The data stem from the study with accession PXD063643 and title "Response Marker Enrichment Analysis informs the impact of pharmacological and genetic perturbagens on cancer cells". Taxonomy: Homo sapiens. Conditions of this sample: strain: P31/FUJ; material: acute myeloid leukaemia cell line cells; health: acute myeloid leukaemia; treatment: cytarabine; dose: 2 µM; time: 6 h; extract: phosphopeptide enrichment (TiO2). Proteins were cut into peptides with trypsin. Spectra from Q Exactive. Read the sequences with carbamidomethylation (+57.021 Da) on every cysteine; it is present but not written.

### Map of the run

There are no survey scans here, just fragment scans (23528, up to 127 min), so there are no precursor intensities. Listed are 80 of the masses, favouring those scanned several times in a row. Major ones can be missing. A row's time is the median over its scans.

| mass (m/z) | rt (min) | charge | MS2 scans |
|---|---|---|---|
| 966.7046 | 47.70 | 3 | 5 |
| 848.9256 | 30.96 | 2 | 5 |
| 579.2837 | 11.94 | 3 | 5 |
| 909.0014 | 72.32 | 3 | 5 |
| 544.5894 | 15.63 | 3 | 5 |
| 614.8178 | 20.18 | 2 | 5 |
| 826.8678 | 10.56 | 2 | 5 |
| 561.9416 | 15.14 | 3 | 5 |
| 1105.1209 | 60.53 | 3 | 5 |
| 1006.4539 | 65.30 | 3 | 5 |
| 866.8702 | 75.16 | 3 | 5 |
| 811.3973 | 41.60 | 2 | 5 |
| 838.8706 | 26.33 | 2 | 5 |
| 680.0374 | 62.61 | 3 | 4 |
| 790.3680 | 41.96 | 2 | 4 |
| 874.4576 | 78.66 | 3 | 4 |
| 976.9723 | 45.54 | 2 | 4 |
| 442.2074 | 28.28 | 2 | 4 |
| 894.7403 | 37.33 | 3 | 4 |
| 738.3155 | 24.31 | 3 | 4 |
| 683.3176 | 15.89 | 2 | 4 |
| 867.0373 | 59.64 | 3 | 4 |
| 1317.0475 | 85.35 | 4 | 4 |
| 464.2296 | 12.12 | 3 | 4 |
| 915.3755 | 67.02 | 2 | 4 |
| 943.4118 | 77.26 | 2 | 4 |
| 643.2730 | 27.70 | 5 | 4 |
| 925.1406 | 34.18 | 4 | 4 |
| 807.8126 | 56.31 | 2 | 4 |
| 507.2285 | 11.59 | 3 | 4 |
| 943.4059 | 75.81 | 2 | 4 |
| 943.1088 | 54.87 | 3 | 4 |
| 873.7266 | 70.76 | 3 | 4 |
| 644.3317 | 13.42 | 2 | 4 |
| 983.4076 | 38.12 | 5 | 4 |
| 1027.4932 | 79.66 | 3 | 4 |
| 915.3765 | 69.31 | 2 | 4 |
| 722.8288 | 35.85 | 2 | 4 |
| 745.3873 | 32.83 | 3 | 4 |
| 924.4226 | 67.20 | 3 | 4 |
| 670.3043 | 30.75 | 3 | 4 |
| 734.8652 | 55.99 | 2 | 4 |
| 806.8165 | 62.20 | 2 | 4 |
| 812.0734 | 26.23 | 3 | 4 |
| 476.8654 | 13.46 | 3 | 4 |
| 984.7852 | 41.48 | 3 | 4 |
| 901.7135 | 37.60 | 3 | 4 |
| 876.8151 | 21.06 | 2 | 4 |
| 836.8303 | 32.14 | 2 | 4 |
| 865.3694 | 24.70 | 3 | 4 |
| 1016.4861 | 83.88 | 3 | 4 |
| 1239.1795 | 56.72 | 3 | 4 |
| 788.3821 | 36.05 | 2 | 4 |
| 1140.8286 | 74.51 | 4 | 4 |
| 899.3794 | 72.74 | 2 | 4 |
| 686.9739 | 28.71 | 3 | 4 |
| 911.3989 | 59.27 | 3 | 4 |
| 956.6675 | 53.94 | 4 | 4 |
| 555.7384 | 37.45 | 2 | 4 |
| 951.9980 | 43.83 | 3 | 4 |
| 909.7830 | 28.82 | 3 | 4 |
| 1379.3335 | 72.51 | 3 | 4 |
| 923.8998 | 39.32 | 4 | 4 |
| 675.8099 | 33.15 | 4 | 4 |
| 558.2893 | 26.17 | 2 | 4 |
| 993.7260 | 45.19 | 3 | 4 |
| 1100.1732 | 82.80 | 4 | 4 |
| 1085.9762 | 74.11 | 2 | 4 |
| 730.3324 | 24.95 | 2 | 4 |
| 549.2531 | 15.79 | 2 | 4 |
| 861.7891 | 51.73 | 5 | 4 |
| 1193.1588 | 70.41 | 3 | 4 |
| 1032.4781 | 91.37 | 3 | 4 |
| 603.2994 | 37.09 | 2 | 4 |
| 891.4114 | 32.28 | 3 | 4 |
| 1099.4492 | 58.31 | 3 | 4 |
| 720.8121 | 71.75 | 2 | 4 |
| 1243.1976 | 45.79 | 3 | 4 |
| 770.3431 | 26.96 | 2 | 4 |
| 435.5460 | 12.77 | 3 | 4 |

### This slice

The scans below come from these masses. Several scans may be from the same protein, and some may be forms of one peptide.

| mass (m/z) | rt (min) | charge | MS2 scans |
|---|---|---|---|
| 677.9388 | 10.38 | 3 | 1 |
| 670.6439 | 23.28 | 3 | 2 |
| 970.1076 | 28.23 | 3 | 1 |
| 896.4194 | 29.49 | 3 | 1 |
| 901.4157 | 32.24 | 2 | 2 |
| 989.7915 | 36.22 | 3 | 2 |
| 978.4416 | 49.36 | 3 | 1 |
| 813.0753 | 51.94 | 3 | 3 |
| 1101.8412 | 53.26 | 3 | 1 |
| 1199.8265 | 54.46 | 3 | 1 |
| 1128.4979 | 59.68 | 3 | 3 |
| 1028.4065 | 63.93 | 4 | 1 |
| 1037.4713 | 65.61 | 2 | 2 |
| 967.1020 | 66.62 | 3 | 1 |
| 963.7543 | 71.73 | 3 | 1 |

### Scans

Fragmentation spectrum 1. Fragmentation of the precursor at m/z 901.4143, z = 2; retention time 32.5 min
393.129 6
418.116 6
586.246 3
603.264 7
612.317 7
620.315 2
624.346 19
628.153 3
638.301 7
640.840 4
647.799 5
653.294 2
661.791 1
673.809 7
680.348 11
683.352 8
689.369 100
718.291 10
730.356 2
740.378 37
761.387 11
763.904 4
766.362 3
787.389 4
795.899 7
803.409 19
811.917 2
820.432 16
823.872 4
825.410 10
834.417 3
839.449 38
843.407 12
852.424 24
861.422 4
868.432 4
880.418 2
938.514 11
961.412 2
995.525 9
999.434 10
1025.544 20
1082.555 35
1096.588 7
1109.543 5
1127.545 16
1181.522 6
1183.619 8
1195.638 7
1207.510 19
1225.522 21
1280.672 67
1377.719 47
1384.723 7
Plausible peptides:
- NS(+79.97)PNNISGISNPPGTPR (0.90)
Fragment annotation: 624.346 y6, 825.410 y8, 852.424 parent-H3PO4 2+, 995.525 y10, 1082.555 y11, 1195.638 y12

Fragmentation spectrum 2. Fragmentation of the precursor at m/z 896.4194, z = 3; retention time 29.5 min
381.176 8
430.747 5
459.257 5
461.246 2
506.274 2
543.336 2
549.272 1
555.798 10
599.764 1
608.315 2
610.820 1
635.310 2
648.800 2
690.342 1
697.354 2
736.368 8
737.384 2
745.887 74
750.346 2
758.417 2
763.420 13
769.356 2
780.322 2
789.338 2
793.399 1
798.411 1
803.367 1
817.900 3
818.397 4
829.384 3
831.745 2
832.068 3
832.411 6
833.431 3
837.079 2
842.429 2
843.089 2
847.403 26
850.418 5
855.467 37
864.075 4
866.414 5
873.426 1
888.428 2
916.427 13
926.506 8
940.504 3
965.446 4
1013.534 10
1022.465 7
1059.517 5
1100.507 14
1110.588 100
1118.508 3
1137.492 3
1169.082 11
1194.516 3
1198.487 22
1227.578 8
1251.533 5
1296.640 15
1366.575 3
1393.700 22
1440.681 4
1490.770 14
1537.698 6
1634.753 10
Plausible peptides:
- S(+79.97)PSPPTQHTGQPPGQPSAPSQLSAPR (0.55)
- SPS(+79.97)PPTQHTGQPPGQPSAPSQLSAPR (0.25)
- SPSPPTQHT(+79.97)GQPPGQPSAPSQLSAPR (0.05)
- anything else (0.15)
Same sequence; the site is what is uncertain.
Fragment annotation, assuming the first: 549.272 b6-H3PO4, 555.798 y11 2+, 610.820 y12-H2O 2+, 758.417 y7, 789.338 b15 2+, 855.467 y8, 926.506 y9, 1013.534 y10, 1100.507 b11-H3PO4, 1110.588 y11, 1198.487 b11

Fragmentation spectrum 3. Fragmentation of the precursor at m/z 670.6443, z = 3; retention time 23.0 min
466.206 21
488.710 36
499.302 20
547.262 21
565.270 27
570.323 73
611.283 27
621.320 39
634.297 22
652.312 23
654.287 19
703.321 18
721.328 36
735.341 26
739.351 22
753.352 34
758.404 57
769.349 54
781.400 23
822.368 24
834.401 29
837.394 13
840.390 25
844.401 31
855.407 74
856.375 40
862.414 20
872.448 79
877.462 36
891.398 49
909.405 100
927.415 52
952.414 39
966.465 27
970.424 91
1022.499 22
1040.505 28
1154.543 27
Plausible peptides:
- STPSHGSVSSLNSTGSLS(+79.97)PK (0.70)
- STPSHGSVSSLNSTGS(+79.97)LSPK (0.15)
Same sequence; the site is what is uncertain.
Fragment annotation, assuming the first: 466.206 int PSHGS, 565.270 int PSHGSV, 570.323 y6-H3PO4, 611.283 y5, 654.287 b7, 735.341 b8-H2O, 753.352 b8, 758.404 y8-H3PO4, 769.349 y7, 822.368 b9-H2O, 840.390 b9, 856.375 y8, 872.448 y9-H3PO4, 909.405 b10-H2O, 927.415 b10, 952.414 y9-H2O, 970.424 y9, 1022.499 b11-H2O, 1040.505 b11, 1154.543 b12

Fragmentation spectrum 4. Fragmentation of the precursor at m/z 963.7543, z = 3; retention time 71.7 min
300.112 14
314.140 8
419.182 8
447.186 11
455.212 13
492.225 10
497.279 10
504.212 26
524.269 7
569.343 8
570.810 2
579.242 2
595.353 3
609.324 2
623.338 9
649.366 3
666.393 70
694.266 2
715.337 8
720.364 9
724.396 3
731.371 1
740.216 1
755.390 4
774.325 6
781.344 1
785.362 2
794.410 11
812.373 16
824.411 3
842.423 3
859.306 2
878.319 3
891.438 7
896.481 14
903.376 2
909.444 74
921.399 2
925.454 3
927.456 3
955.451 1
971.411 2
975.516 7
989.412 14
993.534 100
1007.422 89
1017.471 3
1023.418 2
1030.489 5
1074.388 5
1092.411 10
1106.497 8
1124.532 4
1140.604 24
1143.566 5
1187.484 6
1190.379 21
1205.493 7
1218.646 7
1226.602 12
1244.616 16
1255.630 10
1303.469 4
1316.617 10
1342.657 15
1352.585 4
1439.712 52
Plausible peptides:
- TSFDQDS(+79.97)DVDIFPSDFPTEPPSLPR (0.98)
Fragment annotation: 447.186 int FPSD, 569.343 y5, 570.810 y10 2+, 579.242 b5, 649.366 y6-NH3, 666.393 y6, 694.266 b6, 720.364 y13 2+, 878.319 b8-H3PO4, 896.481 y8, 975.516 y9-H2O, 993.534 y9, 1092.411 b10-H3PO4, 1140.604 y10, 1190.379 b10, 1205.493 b11-H3PO4, 1255.630 y11, 1303.469 b11, 1342.657 y12, 1439.712 y13

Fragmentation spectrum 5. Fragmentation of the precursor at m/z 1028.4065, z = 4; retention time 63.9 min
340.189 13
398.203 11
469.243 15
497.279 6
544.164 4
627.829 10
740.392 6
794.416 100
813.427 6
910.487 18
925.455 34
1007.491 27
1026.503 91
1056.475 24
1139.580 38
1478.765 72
Plausible peptides:
- DQCCS(+79.97)GKGDMSDEDDENEFFDAPEIITMPENLGHK (0.35)
- DQCCSGKGDMS(+79.97)DEDDENEFFDAPEIITMPENLGHK (0.25)
- anything else (0.40)
Same sequence; the site is what is uncertain.
Fragment annotation, assuming the first: 340.189 int PEI, 794.416 y7, 925.455 y8, 1026.503 y9, 1139.580 y10, 1478.765 y13

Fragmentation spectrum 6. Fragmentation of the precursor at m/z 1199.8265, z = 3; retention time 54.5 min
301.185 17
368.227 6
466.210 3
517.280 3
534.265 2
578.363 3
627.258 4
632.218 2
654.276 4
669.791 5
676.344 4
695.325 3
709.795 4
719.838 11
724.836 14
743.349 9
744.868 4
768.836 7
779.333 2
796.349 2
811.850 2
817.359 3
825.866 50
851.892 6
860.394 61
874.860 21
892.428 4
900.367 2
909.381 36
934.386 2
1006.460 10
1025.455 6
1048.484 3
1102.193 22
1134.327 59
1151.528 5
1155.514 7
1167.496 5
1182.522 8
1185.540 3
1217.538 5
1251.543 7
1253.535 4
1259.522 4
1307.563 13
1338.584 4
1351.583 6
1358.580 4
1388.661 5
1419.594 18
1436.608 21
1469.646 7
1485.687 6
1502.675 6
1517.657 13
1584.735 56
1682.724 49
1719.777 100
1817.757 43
Plausible peptides:
- VKAS(+79.97)PITNDGEDEFVPS(+79.97)DGLDKDEYTFS(+79.97)PGK (0.85)
- VKAS(+79.97)PITNDGEDEFVPS(+79.97)DGLDKDEYT(+79.97)FSPGK (0.05)
Same sequence; the site is what is uncertain.
Fragment annotation, assuming the first: 301.185 y3, 368.227 b4-H3PO4, 466.210 b4, 517.280 y5-H3PO4, 578.363 b6-H3PO4, 654.276 b12 2+, 676.344 b6, 709.795 b13-H2O 2+, 719.838 y13-H3PO4 2+, 743.349 b14-H3PO4 2+, 768.836 y13 2+, 817.359 y14-H2O 2+, 909.381 y16-H3PO4 2+, 1006.460 b9, 1025.455 y9-H3PO4, 1251.543 y10, 1307.563 b12, 1419.594 b13-NH3, 1436.608 b13, 1485.687 b14-H3PO4, 1517.657 y27-H3PO4 2+, 1584.735 b15-H3PO4, 1682.724 b15, 1817.757 y16-H3PO4

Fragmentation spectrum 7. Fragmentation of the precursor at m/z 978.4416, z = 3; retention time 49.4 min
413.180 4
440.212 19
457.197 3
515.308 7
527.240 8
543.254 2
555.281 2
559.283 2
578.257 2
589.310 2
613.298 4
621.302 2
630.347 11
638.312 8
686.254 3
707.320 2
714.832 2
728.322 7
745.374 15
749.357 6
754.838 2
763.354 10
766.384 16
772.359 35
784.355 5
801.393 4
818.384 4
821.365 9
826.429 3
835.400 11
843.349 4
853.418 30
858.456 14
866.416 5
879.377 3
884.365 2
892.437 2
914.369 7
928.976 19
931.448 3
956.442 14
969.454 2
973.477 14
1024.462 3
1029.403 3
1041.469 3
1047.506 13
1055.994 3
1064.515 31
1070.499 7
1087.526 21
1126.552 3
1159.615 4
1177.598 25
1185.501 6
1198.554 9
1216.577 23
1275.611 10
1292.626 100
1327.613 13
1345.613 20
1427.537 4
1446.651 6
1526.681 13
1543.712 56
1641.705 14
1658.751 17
Plausible peptides:
- KFTNFQSPNIDPTEENDLDDSLS(+79.97)VK (0.90)
- KFTNFQSPNIDPTEENDLDDS(+79.97)LSVK (0.10)
Same sequence; the site is what is uncertain.
Fragment annotation, assuming the first: 413.180 y3, 440.212 int PNID, 589.310 b10 2+, 613.298 y5, 621.302 b5-NH3, 630.347 y6-H3PO4, 638.312 b11-NH3 2+, 728.322 y6, 745.374 y7-H3PO4, 749.357 b6-NH3, 766.384 b6, 772.359 y14-H3PO4 2+, 801.393 b14-H2O 2+, 835.400 b7-H2O, 843.349 y7, 853.418 b7, 858.456 y8-H3PO4, 956.442 y8, 973.477 y9-H3PO4, 1064.515 b9, 1087.526 y10-H3PO4, 1177.598 b10, 1185.501 y10, 1216.577 y11-H3PO4, 1275.611 b11-NH3, 1292.626 b11, 1345.613 y12-H3PO4, 1446.651 y13-H3PO4, 1543.712 y14-H3PO4, 1641.705 y14, 1658.751 y15-H3PO4

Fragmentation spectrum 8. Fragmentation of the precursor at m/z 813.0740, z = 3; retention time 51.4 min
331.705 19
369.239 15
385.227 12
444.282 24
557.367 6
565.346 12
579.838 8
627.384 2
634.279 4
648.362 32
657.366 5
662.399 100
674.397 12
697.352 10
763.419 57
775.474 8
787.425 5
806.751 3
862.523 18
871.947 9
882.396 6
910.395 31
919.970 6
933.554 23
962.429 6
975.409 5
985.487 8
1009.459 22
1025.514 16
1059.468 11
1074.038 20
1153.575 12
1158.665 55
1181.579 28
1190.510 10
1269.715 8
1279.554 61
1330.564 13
Plausible peptides:
- VERPPS(+79.97)PFSMAPQASLPPVPPR (0.85)
- anything else (0.15)
Fragment annotation: 331.705 y6 2+, 565.346 y5, 579.838 y11 2+, 662.399 y6, 862.523 y8, 933.554 y9, 1059.468 b9-H2O, 1158.665 y11, 1181.579 b11-H3PO4, 1190.510 b10-H2O, 1279.554 b11

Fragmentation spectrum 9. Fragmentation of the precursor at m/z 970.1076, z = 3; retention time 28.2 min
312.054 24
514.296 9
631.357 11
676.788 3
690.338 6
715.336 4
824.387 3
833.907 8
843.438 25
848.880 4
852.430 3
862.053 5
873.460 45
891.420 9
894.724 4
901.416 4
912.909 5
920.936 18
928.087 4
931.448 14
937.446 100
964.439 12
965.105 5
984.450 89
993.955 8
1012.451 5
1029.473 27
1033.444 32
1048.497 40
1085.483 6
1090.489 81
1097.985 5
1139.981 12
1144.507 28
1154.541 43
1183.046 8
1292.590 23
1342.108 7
Plausible peptides:
- KVSMGKPDPLRDS(+79.97)GTDDQEEEPLER (0.60)
- KVSMGKPDPLRDSGT(+79.97)DDQEEEPLER (0.25)
Same sequence; the site is what is uncertain.
Fragment annotation, assuming the first: 514.296 y4, 631.357 b6, 833.907 b16-H3PO4 2+, 843.438 b8, 891.420 b17-H3PO4 2+, 901.416 y7, 937.446 parent-H3PO4 3+, 964.439 parent-NH3 3+, 984.450 y17-H3PO4 2+, 1012.451 y8-NH3, 1029.473 y8, 1033.444 y17 2+, 1090.489 y19-H3PO4 2+, 1144.507 y9, 1154.541 y20-H3PO4 2+, 1183.046 y21-H3PO4 2+

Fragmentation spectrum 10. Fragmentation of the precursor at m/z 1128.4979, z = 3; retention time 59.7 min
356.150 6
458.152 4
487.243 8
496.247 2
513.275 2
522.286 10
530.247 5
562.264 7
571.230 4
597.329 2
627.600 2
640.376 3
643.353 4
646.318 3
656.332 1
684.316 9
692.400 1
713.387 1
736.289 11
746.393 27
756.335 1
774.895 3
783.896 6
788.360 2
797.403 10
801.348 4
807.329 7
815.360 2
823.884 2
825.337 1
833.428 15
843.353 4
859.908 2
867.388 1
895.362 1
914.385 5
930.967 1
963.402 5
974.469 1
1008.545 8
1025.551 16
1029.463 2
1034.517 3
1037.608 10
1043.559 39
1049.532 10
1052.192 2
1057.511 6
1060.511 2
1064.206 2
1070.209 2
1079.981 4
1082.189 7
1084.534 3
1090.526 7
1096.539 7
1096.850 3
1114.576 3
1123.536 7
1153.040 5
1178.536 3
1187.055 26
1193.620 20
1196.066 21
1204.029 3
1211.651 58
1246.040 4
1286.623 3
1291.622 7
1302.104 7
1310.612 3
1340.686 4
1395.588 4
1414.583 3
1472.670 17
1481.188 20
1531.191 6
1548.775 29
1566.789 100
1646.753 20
Plausible peptides:
- LLGS(+79.97)SEDLSS(+79.97)DSESHLPEEPAPLSPQQAFR (0.20)
- LLGSS(+79.97)EDLSS(+79.97)DSESHLPEEPAPLSPQQAFR (0.20)
- LLGS(+79.97)SEDLS(+79.97)SDSESHLPEEPAPLSPQQAFR (0.15)
- LLGSS(+79.97)EDLS(+79.97)SDSESHLPEEPAPLSPQQAFR (0.10)
- anything else (0.35)
Same sequence; the site is what is uncertain.
Fragment annotation, assuming the first: 513.275 y9-H2O 2+, 522.286 y9 2+, 597.329 y11-H2O 2+, 684.316 b7-H3PO4, 746.393 y6, 774.895 y14-H2O 2+, 783.896 y14 2+, 797.403 b8-H3PO4, 833.428 y7, 1025.551 y9-H2O, 1043.559 y9, 1060.511 y19 2+, 1196.066 y22-H3PO4 2+, 1211.651 y11, 1340.686 y12, 1548.775 y14-H2O, 1566.789 y14

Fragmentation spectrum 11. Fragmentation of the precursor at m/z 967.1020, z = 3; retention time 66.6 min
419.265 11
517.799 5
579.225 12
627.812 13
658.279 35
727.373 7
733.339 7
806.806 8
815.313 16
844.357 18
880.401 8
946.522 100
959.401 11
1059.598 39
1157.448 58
Plausible peptides:
- RAADEDWDS(+79.97)ELEDDLLGEDLLSGKK (0.90)
Fragment annotation: 419.265 y4, 579.225 b10-H3PO4 2+, 658.279 b6, 806.806 b13 2+, 815.313 b14-H3PO4 2+, 844.357 b7, 946.522 y9, 959.401 b8, 1059.598 y10, 1157.448 b10-H3PO4

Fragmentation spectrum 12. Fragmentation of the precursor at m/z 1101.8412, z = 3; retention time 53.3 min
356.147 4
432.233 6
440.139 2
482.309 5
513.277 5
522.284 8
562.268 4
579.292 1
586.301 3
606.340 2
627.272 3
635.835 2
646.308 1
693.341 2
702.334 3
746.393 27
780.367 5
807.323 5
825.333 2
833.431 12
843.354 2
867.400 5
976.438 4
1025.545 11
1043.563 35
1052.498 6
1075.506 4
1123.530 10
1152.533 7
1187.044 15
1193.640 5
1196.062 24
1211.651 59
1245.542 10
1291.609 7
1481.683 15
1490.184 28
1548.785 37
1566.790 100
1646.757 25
Plausible peptides:
- LLGSSEDLSS(+79.97)DSESHLPEEPAPLSPQQAFR (0.30)
- LLGSSEDLSSDSES(+79.97)HLPEEPAPLSPQQAFR (0.25)
- LLGSSEDLSSDS(+79.97)ESHLPEEPAPLSPQQAFR (0.20)
- LLGSSEDLS(+79.97)SDSESHLPEEPAPLSPQQAFR (0.05)
- anything else (0.20)
Same sequence; the site is what is uncertain.
Fragment annotation, assuming the first: 356.147 int PEE, 513.277 y9-H2O 2+, 522.284 y9 2+, 702.334 b7, 746.393 y6, 833.431 y7, 1025.545 y9-H2O, 1043.563 y9, 1187.044 b23-H3PO4 2+, 1193.640 y11-H2O, 1196.062 y22-H3PO4 2+, 1211.651 y11, 1490.184 y28-H3PO4 2+, 1548.785 y14-H2O, 1566.790 y14

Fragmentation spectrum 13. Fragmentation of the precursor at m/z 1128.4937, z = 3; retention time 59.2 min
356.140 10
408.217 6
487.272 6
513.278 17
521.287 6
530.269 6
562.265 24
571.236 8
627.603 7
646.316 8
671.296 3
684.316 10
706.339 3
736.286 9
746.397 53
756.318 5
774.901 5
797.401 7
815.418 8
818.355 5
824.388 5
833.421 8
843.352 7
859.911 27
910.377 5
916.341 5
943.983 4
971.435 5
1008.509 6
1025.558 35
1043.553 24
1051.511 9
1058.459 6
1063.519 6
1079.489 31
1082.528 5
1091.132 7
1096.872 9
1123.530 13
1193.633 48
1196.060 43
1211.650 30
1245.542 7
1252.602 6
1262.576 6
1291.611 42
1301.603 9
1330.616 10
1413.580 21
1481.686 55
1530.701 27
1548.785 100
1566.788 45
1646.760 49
Plausible peptides:
- LLGSS(+79.97)EDLSSDSESHLPEEPAPLS(+79.97)PQQAFR (0.45)
- LLGS(+79.97)SEDLSSDSESHLPEEPAPLS(+79.97)PQQAFR (0.45)
Same sequence; the site is what is uncertain.
Fragment annotation, assuming the first: 408.217 y7-H3PO4 2+, 513.278 y9-H3PO4 2+, 521.287 y4, 562.265 y9 2+, 646.316 y11 2+, 684.316 b7-H3PO4, 746.397 y6, 774.901 y14-H3PO4 2+, 797.401 b8-H3PO4, 815.418 y7-H3PO4, 1025.558 y9-H3PO4, 1051.511 y19-H3PO4 2+, 1123.530 y9, 1193.633 y11-H3PO4, 1196.060 y22-H3PO4 2+, 1252.602 y23-H3PO4 2+, 1291.611 y11, 1301.603 y23 2+, 1548.785 y14-H3PO4, 1646.760 y14

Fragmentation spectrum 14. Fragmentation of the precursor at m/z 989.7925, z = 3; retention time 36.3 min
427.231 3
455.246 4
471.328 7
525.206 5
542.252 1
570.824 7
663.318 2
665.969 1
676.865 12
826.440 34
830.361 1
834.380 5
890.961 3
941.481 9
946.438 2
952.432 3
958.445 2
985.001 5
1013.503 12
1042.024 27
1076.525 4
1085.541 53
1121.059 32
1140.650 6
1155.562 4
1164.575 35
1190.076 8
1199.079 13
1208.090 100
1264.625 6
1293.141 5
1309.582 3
Plausible peptides:
- TNS(+79.97)GISSASGGSTEPTTPDSERPAQALLR (0.50)
- T(+79.97)NSGISSASGGSTEPTTPDSERPAQALLR (0.50)
Same sequence; the site is what is uncertain.
Fragment annotation, assuming the first: 542.252 b6-H3PO4, 570.824 y10 2+, 676.865 y12 2+, 826.440 y15 2+, 890.961 y16 2+, 941.481 y17 2+, 985.001 y18 2+, 1013.503 y19 2+, 1042.024 y20 2+, 1076.525 y21-H2O 2+, 1085.541 y21 2+, 1121.059 y22 2+, 1140.650 y10, 1155.562 y23-H2O 2+, 1164.575 y23 2+, 1199.079 y24-H2O 2+, 1208.090 y24 2+, 1264.625 y25 2+, 1293.141 y26 2+

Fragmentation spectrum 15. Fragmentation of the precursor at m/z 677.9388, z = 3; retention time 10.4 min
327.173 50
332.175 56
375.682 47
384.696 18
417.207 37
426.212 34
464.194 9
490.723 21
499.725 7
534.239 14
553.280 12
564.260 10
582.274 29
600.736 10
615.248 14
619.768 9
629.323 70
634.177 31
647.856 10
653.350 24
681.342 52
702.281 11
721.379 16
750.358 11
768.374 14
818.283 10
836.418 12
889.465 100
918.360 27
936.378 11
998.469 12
Plausible peptides:
- RGGHSSVSTESESSS(+79.97)FHSS (0.15)
- RGGHSSVSTESESSSFHS(+79.97)S (0.15)
- RGGHSSVSTESES(+79.97)SSFHSS (0.15)
- RGGHSSVSTESESS(+79.97)SFHSS (0.15)
- anything else (0.40)
Same sequence; the site is what is uncertain.
Fragment annotation, assuming the first: 332.175 b7-H2O 2+, 375.682 b8-H2O 2+, 384.696 b8 2+, 426.212 b9-H2O 2+, 490.723 b10-H2O 2+, 534.239 b11-H2O 2+, 564.260 b6-H2O, 582.274 b6, 653.350 a7, 681.342 b7, 750.358 b8-H2O, 768.374 b8, 818.283 y7, 936.378 y9-H3PO4, 998.469 b10

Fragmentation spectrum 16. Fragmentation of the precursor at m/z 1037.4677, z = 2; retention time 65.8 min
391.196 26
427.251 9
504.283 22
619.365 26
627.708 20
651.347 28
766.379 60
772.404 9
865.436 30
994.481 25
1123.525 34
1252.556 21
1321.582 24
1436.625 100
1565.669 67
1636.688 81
Plausible peptides:
- LLLAEDS(+79.97)EEEVDFLSER (0.99)
Fragment annotation: 391.196 y3, 504.283 y4, 651.347 y5, 766.379 y6, 865.436 y7, 994.481 y8, 1123.525 y9, 1252.556 y10, 1321.582 y11-H3PO4, 1436.625 y12-H3PO4, 1565.669 y13-H3PO4, 1636.688 y14-H3PO4

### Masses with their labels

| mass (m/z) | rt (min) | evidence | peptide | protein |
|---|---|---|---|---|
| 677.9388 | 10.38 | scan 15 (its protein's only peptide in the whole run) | RGGHSSVSTESESSS(+79.97)FHSS (only a guess) | CXCR4, if the peptide is right (rests on one peptide) |
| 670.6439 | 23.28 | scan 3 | STPSHGSVSSLNSTGSLS(+79.97)PK (site uncertain) | EPS15L1 |
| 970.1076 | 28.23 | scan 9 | KVSMGKPDPLRDS(+79.97)GTDDQEEEPLER (site uncertain) | RNASEH2C |
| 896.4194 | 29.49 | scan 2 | S(+79.97)PSPPTQHTGQPPGQPSAPSQLSAPR (site uncertain) | ARHGAP17 |
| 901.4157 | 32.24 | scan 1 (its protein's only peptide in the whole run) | NS(+79.97)PNNISGISNPPGTPR | SSBP3 (rests on one peptide) |
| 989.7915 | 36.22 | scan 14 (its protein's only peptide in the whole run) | TNS(+79.97)GISSASGGSTEPTTPDSERPAQALLR (site uncertain) | RALGAPB (rests on one peptide) |
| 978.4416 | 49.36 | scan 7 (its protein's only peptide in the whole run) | KFTNFQSPNIDPTEENDLDDSLS(+79.97)VK (site uncertain) | AFTPH (rests on one peptide) |
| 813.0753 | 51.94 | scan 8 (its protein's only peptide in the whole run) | VERPPS(+79.97)PFSMAPQASLPPVPPR | CBL (rests on one peptide) |
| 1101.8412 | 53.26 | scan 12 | LLGSSEDLSS(+79.97)DSESHLPEEPAPLSPQQAFR (site uncertain) | TBC1D1 |
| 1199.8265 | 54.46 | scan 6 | VKAS(+79.97)PITNDGEDEFVPS(+79.97)DGLDKDEYTFS(+79.97)PGK (site uncertain) | TOP2B |
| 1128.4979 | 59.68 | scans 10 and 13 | LLGSS(+79.97)EDLSSDSESHLPEEPAPLS(+79.97)PQQAFR (site uncertain) | TBC1D1 |
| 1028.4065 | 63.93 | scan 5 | DQCCS(+79.97)GKGDMSDEDDENEFFDAPEIITMPENLGHK (only a guess) | OSBP, if the peptide is right |
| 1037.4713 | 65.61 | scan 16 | LLLAEDS(+79.97)EEEVDFLSER | MDC1 |
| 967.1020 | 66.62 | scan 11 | RAADEDWDS(+79.97)ELEDDLLGEDLLSGKK | RBM33 |
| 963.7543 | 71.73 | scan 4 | TSFDQDS(+79.97)DVDIFPSDFPTEPPSLPR | TOP2B |

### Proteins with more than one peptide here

- Scans 4 and 6: 2 peptides of DNA topoisomerase 2-beta (TOP2B, Q02880). These scans cover residues 1397-1427 and 1575-1599 of its 1626 residues.